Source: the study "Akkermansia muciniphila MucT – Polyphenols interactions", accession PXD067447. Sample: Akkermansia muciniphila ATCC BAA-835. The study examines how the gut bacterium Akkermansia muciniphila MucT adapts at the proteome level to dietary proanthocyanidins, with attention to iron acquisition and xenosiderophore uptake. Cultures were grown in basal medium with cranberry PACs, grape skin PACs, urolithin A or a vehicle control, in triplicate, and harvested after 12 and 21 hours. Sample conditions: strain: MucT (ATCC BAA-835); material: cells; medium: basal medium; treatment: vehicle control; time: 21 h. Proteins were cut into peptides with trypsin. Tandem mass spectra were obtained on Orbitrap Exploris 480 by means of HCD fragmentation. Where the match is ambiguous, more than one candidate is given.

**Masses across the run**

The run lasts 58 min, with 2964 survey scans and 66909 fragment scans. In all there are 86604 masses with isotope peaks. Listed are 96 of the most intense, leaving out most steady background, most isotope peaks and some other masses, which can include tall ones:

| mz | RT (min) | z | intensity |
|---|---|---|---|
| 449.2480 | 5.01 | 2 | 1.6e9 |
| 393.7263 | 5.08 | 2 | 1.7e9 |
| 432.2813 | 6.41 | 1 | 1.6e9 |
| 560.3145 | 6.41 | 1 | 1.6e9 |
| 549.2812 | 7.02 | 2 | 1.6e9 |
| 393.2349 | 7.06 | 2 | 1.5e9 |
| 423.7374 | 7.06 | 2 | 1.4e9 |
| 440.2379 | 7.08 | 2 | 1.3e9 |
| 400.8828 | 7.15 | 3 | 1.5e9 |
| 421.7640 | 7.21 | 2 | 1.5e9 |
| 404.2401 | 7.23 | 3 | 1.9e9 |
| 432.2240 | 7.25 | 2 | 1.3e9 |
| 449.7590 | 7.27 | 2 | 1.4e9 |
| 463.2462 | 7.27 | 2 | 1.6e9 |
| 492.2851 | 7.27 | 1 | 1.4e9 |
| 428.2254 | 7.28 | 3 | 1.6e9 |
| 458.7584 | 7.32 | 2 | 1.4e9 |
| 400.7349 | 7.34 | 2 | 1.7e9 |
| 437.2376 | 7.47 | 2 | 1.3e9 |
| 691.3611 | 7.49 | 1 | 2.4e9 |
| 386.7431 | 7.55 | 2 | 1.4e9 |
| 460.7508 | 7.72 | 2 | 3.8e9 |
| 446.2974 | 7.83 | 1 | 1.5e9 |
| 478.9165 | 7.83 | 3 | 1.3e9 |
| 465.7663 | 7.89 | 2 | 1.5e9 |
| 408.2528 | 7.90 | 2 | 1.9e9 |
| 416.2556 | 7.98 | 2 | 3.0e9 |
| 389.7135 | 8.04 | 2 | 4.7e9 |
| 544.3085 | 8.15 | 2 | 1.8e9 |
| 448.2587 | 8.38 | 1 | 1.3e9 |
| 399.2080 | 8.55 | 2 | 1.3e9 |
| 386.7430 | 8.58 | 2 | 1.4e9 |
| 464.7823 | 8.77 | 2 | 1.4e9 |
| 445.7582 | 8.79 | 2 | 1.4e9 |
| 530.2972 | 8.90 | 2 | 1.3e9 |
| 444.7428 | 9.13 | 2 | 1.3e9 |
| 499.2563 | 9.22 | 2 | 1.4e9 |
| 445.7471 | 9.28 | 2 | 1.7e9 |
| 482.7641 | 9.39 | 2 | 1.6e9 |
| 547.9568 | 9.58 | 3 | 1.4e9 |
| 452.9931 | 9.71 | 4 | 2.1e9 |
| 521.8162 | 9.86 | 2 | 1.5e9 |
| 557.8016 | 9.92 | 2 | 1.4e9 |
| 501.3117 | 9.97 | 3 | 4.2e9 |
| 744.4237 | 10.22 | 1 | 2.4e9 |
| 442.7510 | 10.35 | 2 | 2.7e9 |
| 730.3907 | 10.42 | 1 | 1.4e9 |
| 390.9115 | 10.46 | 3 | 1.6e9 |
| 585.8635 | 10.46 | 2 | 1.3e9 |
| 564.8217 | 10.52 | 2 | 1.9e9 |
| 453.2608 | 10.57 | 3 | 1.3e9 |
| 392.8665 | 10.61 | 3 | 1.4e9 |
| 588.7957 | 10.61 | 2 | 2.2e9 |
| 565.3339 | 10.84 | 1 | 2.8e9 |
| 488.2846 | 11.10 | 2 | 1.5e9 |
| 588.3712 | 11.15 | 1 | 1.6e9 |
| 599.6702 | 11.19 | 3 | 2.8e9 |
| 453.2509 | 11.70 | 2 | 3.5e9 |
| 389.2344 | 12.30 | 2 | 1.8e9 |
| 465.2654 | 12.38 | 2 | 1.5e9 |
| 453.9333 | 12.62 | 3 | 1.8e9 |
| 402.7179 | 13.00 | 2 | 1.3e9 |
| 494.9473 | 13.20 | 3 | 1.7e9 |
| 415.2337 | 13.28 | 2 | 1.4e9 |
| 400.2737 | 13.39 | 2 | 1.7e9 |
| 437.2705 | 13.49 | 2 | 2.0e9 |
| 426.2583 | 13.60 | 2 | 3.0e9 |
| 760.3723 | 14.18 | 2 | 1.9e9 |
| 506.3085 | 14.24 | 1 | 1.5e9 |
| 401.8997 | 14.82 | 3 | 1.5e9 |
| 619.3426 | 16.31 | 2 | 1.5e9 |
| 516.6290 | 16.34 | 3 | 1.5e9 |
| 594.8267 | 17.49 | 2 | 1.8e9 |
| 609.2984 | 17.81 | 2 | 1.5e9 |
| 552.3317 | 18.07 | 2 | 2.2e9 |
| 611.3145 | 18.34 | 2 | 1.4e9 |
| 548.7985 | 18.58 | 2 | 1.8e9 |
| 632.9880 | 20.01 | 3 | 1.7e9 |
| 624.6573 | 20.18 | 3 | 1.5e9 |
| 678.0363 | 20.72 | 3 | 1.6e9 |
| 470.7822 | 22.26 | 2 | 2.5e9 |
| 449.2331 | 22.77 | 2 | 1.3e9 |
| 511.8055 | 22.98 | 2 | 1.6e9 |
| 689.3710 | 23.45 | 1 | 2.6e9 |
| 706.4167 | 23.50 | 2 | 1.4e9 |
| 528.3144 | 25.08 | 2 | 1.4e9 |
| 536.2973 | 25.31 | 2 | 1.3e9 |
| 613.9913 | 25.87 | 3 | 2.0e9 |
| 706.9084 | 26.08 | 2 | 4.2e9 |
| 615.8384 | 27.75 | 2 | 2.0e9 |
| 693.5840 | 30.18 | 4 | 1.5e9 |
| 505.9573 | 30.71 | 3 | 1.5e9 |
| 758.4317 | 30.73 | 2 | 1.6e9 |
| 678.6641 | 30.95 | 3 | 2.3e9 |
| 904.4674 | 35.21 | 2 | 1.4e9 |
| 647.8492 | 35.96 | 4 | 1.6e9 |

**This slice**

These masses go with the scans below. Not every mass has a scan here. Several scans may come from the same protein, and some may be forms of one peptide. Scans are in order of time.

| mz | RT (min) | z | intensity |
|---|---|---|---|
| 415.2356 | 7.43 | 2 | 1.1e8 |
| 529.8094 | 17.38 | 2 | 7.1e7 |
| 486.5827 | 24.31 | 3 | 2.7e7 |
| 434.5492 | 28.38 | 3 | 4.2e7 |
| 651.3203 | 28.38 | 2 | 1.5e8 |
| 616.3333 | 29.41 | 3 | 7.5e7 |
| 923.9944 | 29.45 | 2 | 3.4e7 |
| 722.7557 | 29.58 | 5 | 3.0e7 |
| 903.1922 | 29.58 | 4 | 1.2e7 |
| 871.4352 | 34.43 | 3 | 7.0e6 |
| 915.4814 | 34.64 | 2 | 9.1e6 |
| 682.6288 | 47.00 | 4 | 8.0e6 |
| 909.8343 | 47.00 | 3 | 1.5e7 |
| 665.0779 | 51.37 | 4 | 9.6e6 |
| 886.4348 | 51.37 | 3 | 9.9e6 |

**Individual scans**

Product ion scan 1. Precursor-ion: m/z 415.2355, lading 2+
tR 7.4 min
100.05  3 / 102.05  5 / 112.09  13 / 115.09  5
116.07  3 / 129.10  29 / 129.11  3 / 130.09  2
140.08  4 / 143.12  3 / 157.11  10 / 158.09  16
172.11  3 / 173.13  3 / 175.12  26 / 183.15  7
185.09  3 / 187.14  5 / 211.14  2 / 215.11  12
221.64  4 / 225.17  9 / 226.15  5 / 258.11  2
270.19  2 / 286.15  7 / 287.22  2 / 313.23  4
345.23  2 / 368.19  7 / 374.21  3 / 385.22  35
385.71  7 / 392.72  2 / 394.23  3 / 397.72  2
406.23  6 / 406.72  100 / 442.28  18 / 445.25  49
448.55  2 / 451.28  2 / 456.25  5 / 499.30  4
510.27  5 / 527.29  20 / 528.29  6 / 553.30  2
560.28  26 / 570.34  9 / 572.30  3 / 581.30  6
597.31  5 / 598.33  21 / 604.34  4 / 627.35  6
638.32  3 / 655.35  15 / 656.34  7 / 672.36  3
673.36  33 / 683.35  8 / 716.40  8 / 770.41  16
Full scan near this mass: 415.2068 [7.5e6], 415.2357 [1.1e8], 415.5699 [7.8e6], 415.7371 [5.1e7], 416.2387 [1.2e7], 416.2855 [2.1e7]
Likeliest peptide: RIDAAAGR
Probability correct: 0.99
Assigned peaks: y1 = 175.12, y4 = 374.21, y5 = 445.25, y6 = 560.28, y7 = 673.36, b2 = 270.19, b3 = 385.22, b4 = 456.25, b5 = 527.29, b6 = 598.33, b7 = 655.35, y1-H2O = 157.11, y1-NH3 = 158.09, y2-NH3 = 215.11, y3-NH3 = 286.15, b3-NH3 = 368.19, b5-NH3 = 510.27, b6-NH3 = 581.30, b7-NH3 = 638.32, a1 = 129.11, a5 = 499.30, a6 = 570.34, a7 = 627.35, prec-H2O++ = 406.23, prec-NH3++ = 406.72, internal-DAA = 258.11, imm(R-NH3) = 112.09

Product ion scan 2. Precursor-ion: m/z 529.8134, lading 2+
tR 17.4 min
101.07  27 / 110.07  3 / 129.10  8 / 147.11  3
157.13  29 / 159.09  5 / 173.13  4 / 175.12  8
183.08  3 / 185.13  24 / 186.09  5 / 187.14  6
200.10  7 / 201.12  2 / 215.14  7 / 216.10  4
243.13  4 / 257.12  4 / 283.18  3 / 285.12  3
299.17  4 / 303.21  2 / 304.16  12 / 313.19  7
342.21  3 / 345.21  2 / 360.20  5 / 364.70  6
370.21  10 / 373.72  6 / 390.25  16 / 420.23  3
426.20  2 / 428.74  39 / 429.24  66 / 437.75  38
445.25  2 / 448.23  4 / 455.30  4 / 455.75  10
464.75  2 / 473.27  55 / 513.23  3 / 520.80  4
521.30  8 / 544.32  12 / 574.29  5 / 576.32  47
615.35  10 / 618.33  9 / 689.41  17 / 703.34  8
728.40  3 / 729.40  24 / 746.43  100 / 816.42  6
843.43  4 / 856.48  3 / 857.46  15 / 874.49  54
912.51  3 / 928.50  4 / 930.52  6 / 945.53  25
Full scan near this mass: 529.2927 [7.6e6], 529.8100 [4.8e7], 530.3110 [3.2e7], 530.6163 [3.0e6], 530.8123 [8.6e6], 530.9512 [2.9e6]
Likeliest peptide: LAQGLWSRK
Probability correct: 0.90
Assigned peaks: y1 = 147.11, y2 = 303.21, y3 = 390.25, y4 = 576.32, y5 = 689.41, y5++ = 345.21, y6 = 746.43, y6++ = 373.72, y7 = 874.49, y7++ = 437.75, y8 = 945.53, y8++ = 473.27, b2 = 185.13, b3 = 313.19, b4 = 370.21, b8 = 912.51, y1-H2O = 129.10, y6-NH3 = 729.40, y7-H2O = 856.48, y7-NH3 = 857.46, y7-H2O++ = 428.74, y7-NH3++ = 429.24, y8-NH3 = 928.50, y8-NH3++ = 464.75, a2 = 157.13, a4 = 342.21, prec-H2O++ = 520.80, prec-NH3++ = 521.30, internal-QG = 186.09, internal-AQ = 200.10, internal-AQG = 257.12, internal-QGL = 299.17, imm(Q) = 101.07, imm(W) = 159.09
Apparently also in the isolation window: AGSINAALAGGR, charge 2, m/z 529.29; its peaks: y1 = 175.12, b3 = 216.10, y4 = 360.20, y6 = 544.32, y7 = 615.35

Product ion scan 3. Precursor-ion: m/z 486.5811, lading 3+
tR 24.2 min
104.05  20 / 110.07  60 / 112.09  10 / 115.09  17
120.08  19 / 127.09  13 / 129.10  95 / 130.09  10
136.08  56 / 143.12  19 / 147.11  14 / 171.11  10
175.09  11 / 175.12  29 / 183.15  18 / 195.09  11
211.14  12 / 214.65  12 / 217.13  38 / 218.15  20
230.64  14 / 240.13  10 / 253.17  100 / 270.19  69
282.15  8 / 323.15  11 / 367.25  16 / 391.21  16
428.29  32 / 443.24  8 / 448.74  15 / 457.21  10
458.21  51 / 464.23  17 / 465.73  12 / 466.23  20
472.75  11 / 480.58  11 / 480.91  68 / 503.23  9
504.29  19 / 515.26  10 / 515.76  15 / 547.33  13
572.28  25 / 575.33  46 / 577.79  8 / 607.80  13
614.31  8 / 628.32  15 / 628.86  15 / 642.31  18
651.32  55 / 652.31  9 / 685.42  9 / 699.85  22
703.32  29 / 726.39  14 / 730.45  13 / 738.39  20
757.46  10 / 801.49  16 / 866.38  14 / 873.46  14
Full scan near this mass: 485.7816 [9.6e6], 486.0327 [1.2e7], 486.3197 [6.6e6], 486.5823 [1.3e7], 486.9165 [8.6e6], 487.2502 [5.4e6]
Likeliest peptide: RSFLAYMERER
Probability correct: 0.99
Assigned peaks: y1 = 175.12, y3++ = 230.64, y9++ = 607.80, y10++ = 651.32, b3 = 391.21, b4 = 504.29, b5 = 575.33, b6 = 738.39, b9++ = 577.79, b10++ = 642.31, y4-NH3 = 572.28, y5-NH3 = 703.32, y6-NH3 = 866.38, a5 = 547.33, prec-H2O+++ = 480.58, prec-NH3+++ = 480.91, imm(M) = 104.05, imm(R-NH3) = 112.09, imm(F) = 120.08, imm(Y) = 136.08

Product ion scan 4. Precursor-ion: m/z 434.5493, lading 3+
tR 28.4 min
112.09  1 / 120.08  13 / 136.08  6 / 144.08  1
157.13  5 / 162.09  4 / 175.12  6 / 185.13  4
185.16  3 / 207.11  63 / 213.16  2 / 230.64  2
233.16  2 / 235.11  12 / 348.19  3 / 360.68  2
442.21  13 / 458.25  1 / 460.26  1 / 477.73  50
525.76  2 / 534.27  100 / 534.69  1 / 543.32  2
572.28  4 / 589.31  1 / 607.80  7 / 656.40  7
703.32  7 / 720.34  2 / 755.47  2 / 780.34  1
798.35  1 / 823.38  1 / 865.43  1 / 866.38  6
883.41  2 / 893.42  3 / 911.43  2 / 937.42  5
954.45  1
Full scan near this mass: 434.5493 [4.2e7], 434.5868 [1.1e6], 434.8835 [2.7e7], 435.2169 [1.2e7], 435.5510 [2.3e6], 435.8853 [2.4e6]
Against scan 3, this peptide measures about 156.10 Da lighter. Recurring here: scan 3's y1, y3++ and y9++. Shifted by that mass: that scan's b3 to 235.11 (b2 here), b4 to 348.19 (b3 here).
Likeliest peptide: SFLAYMERER
Probability correct: 0.99
Assigned peaks: y1 = 175.12, y3 = 460.26, y3++ = 230.64, y4 = 589.31, y5 = 720.34, y5++ = 360.68, y6 = 883.41, y6++ = 442.21, y7 = 954.45, y7++ = 477.73, y8++ = 534.27, y9++ = 607.80, b2 = 235.11, b3 = 348.19, y4-NH3 = 572.28, y5-NH3 = 703.32, y6-NH3 = 866.38, y7-NH3 = 937.42, y8-NH3++ = 525.76, a2 = 207.11, internal-LA-CO = 157.13, internal-LA = 185.13, imm(R-NH3) = 112.09, imm(F) = 120.08, imm(Y) = 136.08

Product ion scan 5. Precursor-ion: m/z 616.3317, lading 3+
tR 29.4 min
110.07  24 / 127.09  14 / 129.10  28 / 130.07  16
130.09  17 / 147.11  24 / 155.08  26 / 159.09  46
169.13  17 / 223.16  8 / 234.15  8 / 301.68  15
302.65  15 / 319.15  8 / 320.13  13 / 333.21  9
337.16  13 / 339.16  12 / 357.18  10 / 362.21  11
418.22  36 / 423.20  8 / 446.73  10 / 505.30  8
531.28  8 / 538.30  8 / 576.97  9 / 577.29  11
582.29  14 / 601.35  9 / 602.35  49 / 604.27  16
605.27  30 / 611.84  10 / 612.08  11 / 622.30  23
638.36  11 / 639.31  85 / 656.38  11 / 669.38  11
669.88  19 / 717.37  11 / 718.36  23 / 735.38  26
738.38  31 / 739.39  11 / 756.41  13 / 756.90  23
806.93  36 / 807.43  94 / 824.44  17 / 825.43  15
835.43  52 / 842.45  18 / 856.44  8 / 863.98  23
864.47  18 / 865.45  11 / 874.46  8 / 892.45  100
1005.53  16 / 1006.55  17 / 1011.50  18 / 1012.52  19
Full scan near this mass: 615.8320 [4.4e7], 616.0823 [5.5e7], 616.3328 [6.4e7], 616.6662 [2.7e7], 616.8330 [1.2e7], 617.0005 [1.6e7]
Likeliest peptide: QKAGIGTWLGPVGGYGASK
Probability correct: 0.99
Assigned peaks: y1 = 147.11, y2 = 234.15, y4 = 362.21, y6 = 582.29, y7 = 639.31, y8 = 738.38, y9 = 835.43, y9++ = 418.22, y10 = 892.45, y10++ = 446.73, y11 = 1005.53, b7 = 656.38, b8 = 842.45, b17++ = 807.43, y1-H2O = 129.10, y1-NH3 = 130.09, y10-H2O = 874.46, b6-NH3 = 538.30, b7-H2O = 638.36, b8-H2O = 824.44, b8-NH3 = 825.43, internal-GP-CO = 127.09, internal-GP = 155.08, imm(W) = 159.09

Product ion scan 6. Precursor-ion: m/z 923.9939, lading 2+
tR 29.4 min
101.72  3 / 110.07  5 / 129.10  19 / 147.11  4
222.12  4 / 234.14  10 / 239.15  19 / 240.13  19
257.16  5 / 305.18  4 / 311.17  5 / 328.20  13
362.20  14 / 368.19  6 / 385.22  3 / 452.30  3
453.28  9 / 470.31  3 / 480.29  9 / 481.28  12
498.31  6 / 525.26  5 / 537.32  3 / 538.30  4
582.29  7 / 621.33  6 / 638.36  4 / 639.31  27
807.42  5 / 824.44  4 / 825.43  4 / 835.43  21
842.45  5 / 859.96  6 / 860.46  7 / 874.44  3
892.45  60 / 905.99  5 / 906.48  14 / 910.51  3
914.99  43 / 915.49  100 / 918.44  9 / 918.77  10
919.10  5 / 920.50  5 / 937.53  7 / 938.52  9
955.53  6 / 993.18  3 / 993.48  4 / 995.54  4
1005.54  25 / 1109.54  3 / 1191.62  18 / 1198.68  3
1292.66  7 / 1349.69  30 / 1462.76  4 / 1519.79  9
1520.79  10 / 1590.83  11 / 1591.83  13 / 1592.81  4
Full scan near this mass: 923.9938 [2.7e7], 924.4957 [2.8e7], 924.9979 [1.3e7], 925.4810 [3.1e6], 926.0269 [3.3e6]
Same neutral mass as scan 5, in a different charge state and at about the same time. Recurring here: scan 5's y1, y2, y4, y6, y7, y9, y10 and y11.
Likeliest peptide: QKAGIGTWLGPVGGYGASK
Probability correct: 0.99
Assigned peaks: y1 = 147.11, y2 = 234.14, y3 = 305.18, y4 = 362.20, y5 = 525.26, y6 = 582.29, y7 = 639.31, y9 = 835.43, y10 = 892.45, y11 = 1005.54, y12 = 1191.62, y13 = 1292.66, y14 = 1349.69, y15 = 1462.76, y16 = 1519.79, y17 = 1590.83, y18++ = 859.96, b2 = 257.16, b3 = 328.20, b4 = 385.22, b5 = 498.31, b8 = 842.45, b9 = 955.53, y1-H2O = 129.10, y10-H2O = 874.44, b2-H2O = 239.15, b2-NH3 = 240.13, b3-NH3 = 311.17, b4-NH3 = 368.19, b5-H2O = 480.29, b5-NH3 = 481.28, b6-H2O = 537.32, b6-NH3 = 538.30, b7-H2O = 638.36, b8-H2O = 824.44, b8-NH3 = 825.43, b9-H2O = 937.53, b9-NH3 = 938.52, b10-NH3 = 995.54, a5 = 470.31, prec-H2O++ = 914.99, prec-NH3++ = 915.49, y18++ 13C = 860.46, y16 13C = 1520.79, y17 13C = 1591.83

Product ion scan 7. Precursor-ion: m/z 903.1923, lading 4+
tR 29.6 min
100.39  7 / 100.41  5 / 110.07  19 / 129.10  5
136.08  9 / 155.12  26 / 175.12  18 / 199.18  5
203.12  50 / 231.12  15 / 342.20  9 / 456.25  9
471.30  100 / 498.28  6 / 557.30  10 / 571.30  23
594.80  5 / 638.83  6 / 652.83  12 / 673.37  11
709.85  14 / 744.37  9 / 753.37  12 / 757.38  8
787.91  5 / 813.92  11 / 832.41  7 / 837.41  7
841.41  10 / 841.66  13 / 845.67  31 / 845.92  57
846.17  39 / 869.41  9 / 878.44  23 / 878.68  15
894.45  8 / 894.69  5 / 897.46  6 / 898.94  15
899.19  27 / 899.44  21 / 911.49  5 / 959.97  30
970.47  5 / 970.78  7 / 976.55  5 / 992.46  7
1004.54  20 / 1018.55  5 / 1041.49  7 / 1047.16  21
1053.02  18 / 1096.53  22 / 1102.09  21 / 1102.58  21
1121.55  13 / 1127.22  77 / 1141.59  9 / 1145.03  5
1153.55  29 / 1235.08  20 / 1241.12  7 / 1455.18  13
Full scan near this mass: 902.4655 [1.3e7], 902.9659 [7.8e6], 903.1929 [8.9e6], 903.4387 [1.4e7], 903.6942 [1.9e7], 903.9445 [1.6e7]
Likeliest peptide: VMPYRPFIHYNSWYELNINRNNDSDPAKR
Probability correct: 0.90
Assigned peaks: y1 = 175.12, y4 = 471.30, y6 = 673.37, y13++ = 757.38, y14++ = 813.92, y15++ = 878.44, y16++ = 959.97, y17++ = 1053.02, y18++ = 1096.53, y19++ = 1153.55, y20++ = 1235.08, y21+++ = 869.41, y27+++ = 1127.22, y27++++ = 845.67, b2 = 231.12, b8 = 1004.54, b9 = 1141.59, b9++ = 571.30, b10++ = 652.83, b11++ = 709.85, b12++ = 753.37, b15++ = 992.46, b25+++ = 1047.16, y19-NH3++ = 1145.03, b12-H2O++ = 744.37, b13-H2O++ = 837.41, a2 = 203.12, a8 = 976.55, prec-NH3++++ = 898.94, internal-NINR = 498.28, imm(H) = 110.07, imm(Y) = 136.08, y27++++ 13C = 845.92, y27++++ 13C2 = 846.17, prec-NH3++++ 13C = 899.19, prec-NH3++++ 13C2 = 899.44

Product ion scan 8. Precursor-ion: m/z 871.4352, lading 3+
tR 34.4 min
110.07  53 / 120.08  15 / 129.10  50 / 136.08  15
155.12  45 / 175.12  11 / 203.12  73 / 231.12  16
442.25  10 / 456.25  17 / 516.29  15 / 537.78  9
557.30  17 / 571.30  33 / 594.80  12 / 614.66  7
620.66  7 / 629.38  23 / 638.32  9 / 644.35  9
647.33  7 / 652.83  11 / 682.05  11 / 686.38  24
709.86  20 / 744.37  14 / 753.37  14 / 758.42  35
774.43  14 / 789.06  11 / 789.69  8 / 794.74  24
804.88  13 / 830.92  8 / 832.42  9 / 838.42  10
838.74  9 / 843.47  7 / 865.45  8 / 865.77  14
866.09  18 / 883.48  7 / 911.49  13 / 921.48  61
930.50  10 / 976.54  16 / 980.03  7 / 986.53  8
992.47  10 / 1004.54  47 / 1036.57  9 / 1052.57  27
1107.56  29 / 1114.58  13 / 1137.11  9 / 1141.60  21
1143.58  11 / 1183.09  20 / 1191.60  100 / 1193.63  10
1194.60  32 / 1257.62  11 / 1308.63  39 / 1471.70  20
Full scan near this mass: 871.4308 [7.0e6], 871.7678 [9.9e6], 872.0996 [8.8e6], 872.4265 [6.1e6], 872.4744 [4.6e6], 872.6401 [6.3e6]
Compared with scan 7, the neutral mass is about 997.46 Da lighter. Recurring here: scan 7's b8, b9, b9++, b10++, b11++, b12++, b15++ and y1. Shifted by that mass, divided by the ion's charge: that scan's y27+++ to 794.74 (y18+++ here).
Likeliest peptide: VMPYRPFIHYNSWYELNINR
Probability correct: 0.99
Assigned peaks: y1 = 175.12, y4 = 516.29, y6 = 758.42, y7 = 921.48, y8 = 1107.56, y9 = 1194.60, y10 = 1308.63, y11 = 1471.70, y12++ = 804.88, y18++ = 1191.60, y18+++ = 794.74, y19+++ = 838.42, b2 = 231.12, b5 = 647.33, b8 = 1004.54, b9 = 1141.60, b9++ = 571.30, b10++ = 652.83, b11++ = 709.86, b12++ = 753.37, b15++ = 992.47, y18-NH3++ = 1183.09, b8-H2O = 986.53, b12-H2O++ = 744.37, a2 = 203.12, a8 = 976.54, internal-PYRPFI = 774.43, imm(H) = 110.07, imm(F) = 120.08, imm(Y) = 136.08

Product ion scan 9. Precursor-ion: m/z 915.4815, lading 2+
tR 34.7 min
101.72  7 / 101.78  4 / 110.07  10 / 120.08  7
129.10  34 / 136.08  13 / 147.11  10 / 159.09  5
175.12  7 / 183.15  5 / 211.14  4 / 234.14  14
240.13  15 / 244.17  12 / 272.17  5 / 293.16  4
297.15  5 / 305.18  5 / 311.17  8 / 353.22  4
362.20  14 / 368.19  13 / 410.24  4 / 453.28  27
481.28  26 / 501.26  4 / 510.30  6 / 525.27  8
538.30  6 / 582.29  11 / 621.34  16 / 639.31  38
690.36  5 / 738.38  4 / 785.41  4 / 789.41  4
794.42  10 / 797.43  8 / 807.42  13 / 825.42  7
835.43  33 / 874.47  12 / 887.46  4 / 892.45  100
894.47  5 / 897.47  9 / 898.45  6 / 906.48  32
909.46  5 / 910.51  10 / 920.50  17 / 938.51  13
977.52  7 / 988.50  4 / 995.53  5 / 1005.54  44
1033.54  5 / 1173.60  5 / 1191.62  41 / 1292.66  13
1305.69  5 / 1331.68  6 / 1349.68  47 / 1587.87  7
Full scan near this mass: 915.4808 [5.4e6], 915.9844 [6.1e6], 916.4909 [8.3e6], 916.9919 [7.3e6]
Compared with scan 6, the neutral mass is about 17.02 Da lighter. Recurring here: that scan's y6, y7, y9, y10, y11, y12, y13 and y14. Shifted by that mass: scan 6's b2 to 240.13, b3 to 311.17, b4 to 368.19, b5 to 481.28, b8 to 825.42.
Likeliest peptide: [Gln->pyro-Glu]-QKAGIGTWLGPVGGYGASK
Probability correct: 0.99
Assigned peaks: y1 = 147.11, y2 = 234.14, y3 = 305.18, y4 = 362.20, y5 = 525.27, y6 = 582.29, y7 = 639.31, y8 = 738.38, y9 = 835.43, y10 = 892.45, y11 = 1005.54, y12 = 1191.62, y13 = 1292.66, y14 = 1349.68, b2 = 240.13, b3 = 311.17, b4 = 368.19, b5 = 481.28, b6 = 538.30, b8 = 825.42, b9 = 938.51, b10 = 995.53, b14 = 1305.69, y1-H2O = 129.10, y11-NH3 = 988.50, y12-H2O = 1173.60, y14-H2O = 1331.68, b3-H2O = 293.16, b7-H2O = 621.34, b8-H2O = 807.42, b9-H2O = 920.50, b10-H2O = 977.52, a5 = 453.28, a6 = 510.30, a8 = 797.43, a9 = 910.51, prec-H2O++ = 906.48, imm(Y) = 136.08, imm(W) = 159.09

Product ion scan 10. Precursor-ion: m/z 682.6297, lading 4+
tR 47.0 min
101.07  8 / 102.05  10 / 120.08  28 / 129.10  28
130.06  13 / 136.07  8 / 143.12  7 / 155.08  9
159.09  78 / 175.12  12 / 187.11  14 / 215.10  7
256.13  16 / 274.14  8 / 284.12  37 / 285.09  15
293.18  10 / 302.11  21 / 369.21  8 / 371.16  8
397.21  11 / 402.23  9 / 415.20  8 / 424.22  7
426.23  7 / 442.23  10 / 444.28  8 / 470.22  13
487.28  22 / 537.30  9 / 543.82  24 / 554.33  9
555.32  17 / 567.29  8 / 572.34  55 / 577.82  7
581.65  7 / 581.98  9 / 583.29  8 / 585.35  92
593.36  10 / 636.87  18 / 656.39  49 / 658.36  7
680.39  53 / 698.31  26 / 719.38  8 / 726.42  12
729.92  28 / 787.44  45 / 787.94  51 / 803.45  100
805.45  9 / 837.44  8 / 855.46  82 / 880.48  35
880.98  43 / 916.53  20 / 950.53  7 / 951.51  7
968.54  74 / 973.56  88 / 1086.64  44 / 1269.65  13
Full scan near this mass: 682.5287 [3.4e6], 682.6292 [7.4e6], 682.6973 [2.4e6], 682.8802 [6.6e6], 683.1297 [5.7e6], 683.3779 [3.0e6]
Likeliest peptide: KTTLQPGEIWDVSSVLGIFAPGQKR
Probability correct: 0.99
Assigned peaks: y1 = 175.12, y5 = 585.35, y5++ = 293.18, y6 = 656.39, y7 = 803.45, y7++ = 402.23, y8 = 916.53, y9 = 973.56, y9++ = 487.28, y10 = 1086.64, y10++ = 543.82, y11++ = 593.36, y12++ = 636.87, y13++ = 680.39, y14++ = 729.92, y15++ = 787.44, y16++ = 880.48, b4 = 444.28, b5 = 572.34, b7 = 726.42, b8 = 855.46, b9 = 968.54, b10++ = 577.82, b11 = 1269.65, b5-H2O = 554.33, b5-NH3 = 555.32, b8-H2O = 837.44, b9-H2O = 950.53, b9-NH3 = 951.51, internal-PG = 155.08, internal-VS = 187.11, internal-DV = 215.10, internal-PGE = 284.12, internal-WD = 302.11, internal-PGEI = 397.21, internal-IWD = 415.20, internal-PGEIW = 583.29, internal-PGEIWD = 698.31, imm(Q) = 101.07, imm(E) = 102.05, imm(F) = 120.08, imm(W) = 159.09, y15++ 13C = 787.94, y16++ 13C = 880.98

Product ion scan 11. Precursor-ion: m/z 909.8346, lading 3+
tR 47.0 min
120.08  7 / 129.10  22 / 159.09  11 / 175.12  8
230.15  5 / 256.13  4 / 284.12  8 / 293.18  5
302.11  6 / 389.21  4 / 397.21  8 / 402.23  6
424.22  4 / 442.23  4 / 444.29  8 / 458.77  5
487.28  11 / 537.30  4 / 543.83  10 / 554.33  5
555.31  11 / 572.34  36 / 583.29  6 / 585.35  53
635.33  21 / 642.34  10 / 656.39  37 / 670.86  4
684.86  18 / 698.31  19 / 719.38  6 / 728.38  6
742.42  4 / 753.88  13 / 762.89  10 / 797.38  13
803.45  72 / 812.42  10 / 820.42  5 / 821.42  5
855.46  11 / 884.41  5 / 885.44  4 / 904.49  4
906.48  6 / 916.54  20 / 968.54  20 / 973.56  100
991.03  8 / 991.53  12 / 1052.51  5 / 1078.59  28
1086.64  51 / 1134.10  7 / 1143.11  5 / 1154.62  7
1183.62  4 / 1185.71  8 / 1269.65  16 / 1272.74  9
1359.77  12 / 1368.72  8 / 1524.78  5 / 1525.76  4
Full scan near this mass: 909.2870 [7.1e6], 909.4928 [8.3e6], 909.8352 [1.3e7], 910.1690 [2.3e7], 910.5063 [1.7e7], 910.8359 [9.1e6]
Same neutral mass as scan 10, at another charge and at about the same time. Shared peaks include that scan's y6, y7, y7++, y8, y9, y9++, y10 and y10++.
Likeliest peptide: KTTLQPGEIWDVSSVLGIFAPGQKR
Probability correct: 0.99
Assigned peaks: y1 = 175.12, y5 = 585.35, y5++ = 293.18, y6 = 656.39, y7 = 803.45, y7++ = 402.23, y8 = 916.54, y8++ = 458.77, y9 = 973.56, y9++ = 487.28, y10 = 1086.64, y10++ = 543.83, y11 = 1185.71, y12 = 1272.74, y13 = 1359.77, y20++ = 1078.59, b2 = 230.15, b5 = 572.34, b8 = 855.46, b9 = 968.54, b10 = 1154.62, b11 = 1269.65, b11++ = 635.33, b12 = 1368.72, b12++ = 684.86, b13++ = 728.38, b15++ = 821.42, b17++ = 906.48, y21-NH3++ = 1134.10, b5-H2O = 554.33, b5-NH3 = 555.31, b13-H2O++ = 719.38, b14-H2O = 1524.78, b14-NH3 = 1525.76, b14-H2O++ = 762.89, b15-H2O++ = 812.42, internal-PGE = 284.12, internal-WD = 302.11, internal-PGEI = 397.21, internal-PGEIW = 583.29, internal-PGEIWD = 698.31, imm(F) = 120.08, imm(W) = 159.09

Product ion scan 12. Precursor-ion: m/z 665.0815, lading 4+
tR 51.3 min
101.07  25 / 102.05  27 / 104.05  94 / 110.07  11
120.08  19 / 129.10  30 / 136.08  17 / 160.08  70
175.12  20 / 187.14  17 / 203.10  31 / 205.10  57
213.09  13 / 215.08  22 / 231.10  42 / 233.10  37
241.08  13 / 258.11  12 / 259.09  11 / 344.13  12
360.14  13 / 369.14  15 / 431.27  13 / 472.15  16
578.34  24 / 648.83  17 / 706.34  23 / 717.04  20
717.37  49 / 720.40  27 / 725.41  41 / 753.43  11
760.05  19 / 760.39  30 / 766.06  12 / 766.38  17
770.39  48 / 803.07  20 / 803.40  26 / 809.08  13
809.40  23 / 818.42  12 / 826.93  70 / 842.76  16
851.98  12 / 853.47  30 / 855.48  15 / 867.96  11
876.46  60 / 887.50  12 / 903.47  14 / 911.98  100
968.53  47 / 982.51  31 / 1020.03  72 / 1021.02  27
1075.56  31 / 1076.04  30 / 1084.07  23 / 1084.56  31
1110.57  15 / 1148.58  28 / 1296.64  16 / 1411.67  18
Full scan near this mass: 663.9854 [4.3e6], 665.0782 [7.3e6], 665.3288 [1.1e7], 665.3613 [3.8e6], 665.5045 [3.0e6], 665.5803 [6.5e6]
Likeliest peptide: MTEEQCLAVLKDWQEQFFQKR
Probability correct: 0.90
Assigned peaks: y1 = 175.12, y3 = 431.27, y4 = 578.34, y5 = 725.41, y6 = 853.47, y7 = 982.51, y8 = 1110.57, y9 = 1296.64, y9++ = 648.83, y10 = 1411.67, y10++ = 706.34, y11++ = 770.39, y12++ = 826.93, y13++ = 876.46, y14++ = 911.98, y15++ = 968.53, y16++ = 1020.03, y17++ = 1084.07, y18++ = 1148.58, y18+++ = 766.06, y20+++ = 842.76, b2 = 233.10, y12-NH3++ = 818.42, y13-NH3++ = 867.96, y14-NH3++ = 903.47, y17-NH3++ = 1075.56, b2-H2O = 215.08, b3-H2O = 344.13, a2 = 205.10, internal-TE-CO = 203.10, internal-TE-H2O = 213.09, internal-TE = 231.10, internal-EE-H2O = 241.08, internal-EQ = 258.11, internal-EE = 259.09, internal-TEE = 360.14, imm(Q) = 101.07, imm(E) = 102.05, imm(M) = 104.05, imm(F) = 120.08

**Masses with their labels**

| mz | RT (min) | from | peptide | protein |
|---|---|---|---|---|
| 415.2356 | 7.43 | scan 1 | RIDAAAGR | Enterotoxin (B2UMB0) |
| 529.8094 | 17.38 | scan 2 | LAQGLWSRK | Enterotoxin (B2UMB0) |
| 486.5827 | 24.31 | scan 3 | RSFLAYMERER | Enterotoxin (B2UMB0) |
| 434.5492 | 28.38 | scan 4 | SFLAYMERER | Enterotoxin (B2UMB0) |
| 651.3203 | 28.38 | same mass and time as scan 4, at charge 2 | SFLAYMERER | Enterotoxin (B2UMB0) |
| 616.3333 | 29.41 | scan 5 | QKAGIGTWLGPVGGYGASK | Enterotoxin (B2UMB0) |
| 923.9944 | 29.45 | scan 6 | QKAGIGTWLGPVGGYGASK | Enterotoxin (B2UMB0) |
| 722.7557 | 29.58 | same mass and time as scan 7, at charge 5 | VMPYRPFIHYNSWYELNINRNNDSDPAKR | Enterotoxin (B2UMB0) |
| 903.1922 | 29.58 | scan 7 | VMPYRPFIHYNSWYELNINRNNDSDPAKR | Enterotoxin (B2UMB0) |
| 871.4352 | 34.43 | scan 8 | VMPYRPFIHYNSWYELNINR | Enterotoxin (B2UMB0) |
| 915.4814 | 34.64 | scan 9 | [Gln->pyro-Glu]-QKAGIGTWLGPVGGYGASK | Enterotoxin (B2UMB0) |
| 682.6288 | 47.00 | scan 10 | KTTLQPGEIWDVSSVLGIFAPGQKR | Enterotoxin (B2UMB0) |
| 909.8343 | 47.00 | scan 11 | KTTLQPGEIWDVSSVLGIFAPGQKR | Enterotoxin (B2UMB0) |
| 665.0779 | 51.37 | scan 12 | MTEEQCLAVLKDWQEQFFQKR | Enterotoxin (B2UMB0) |
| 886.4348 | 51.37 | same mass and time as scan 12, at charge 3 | MTEEQCLAVLKDWQEQFFQKR | Enterotoxin (B2UMB0) |

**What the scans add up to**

- Scans 1, 2, 3, 4, 5, 6, 7, 8, 9, 10, 11 and 12: 9 peptides of Enterotoxin (Amuc_0216, B2UMB0). These scans cover residues 368-461 and 493-519 of its 845 residues.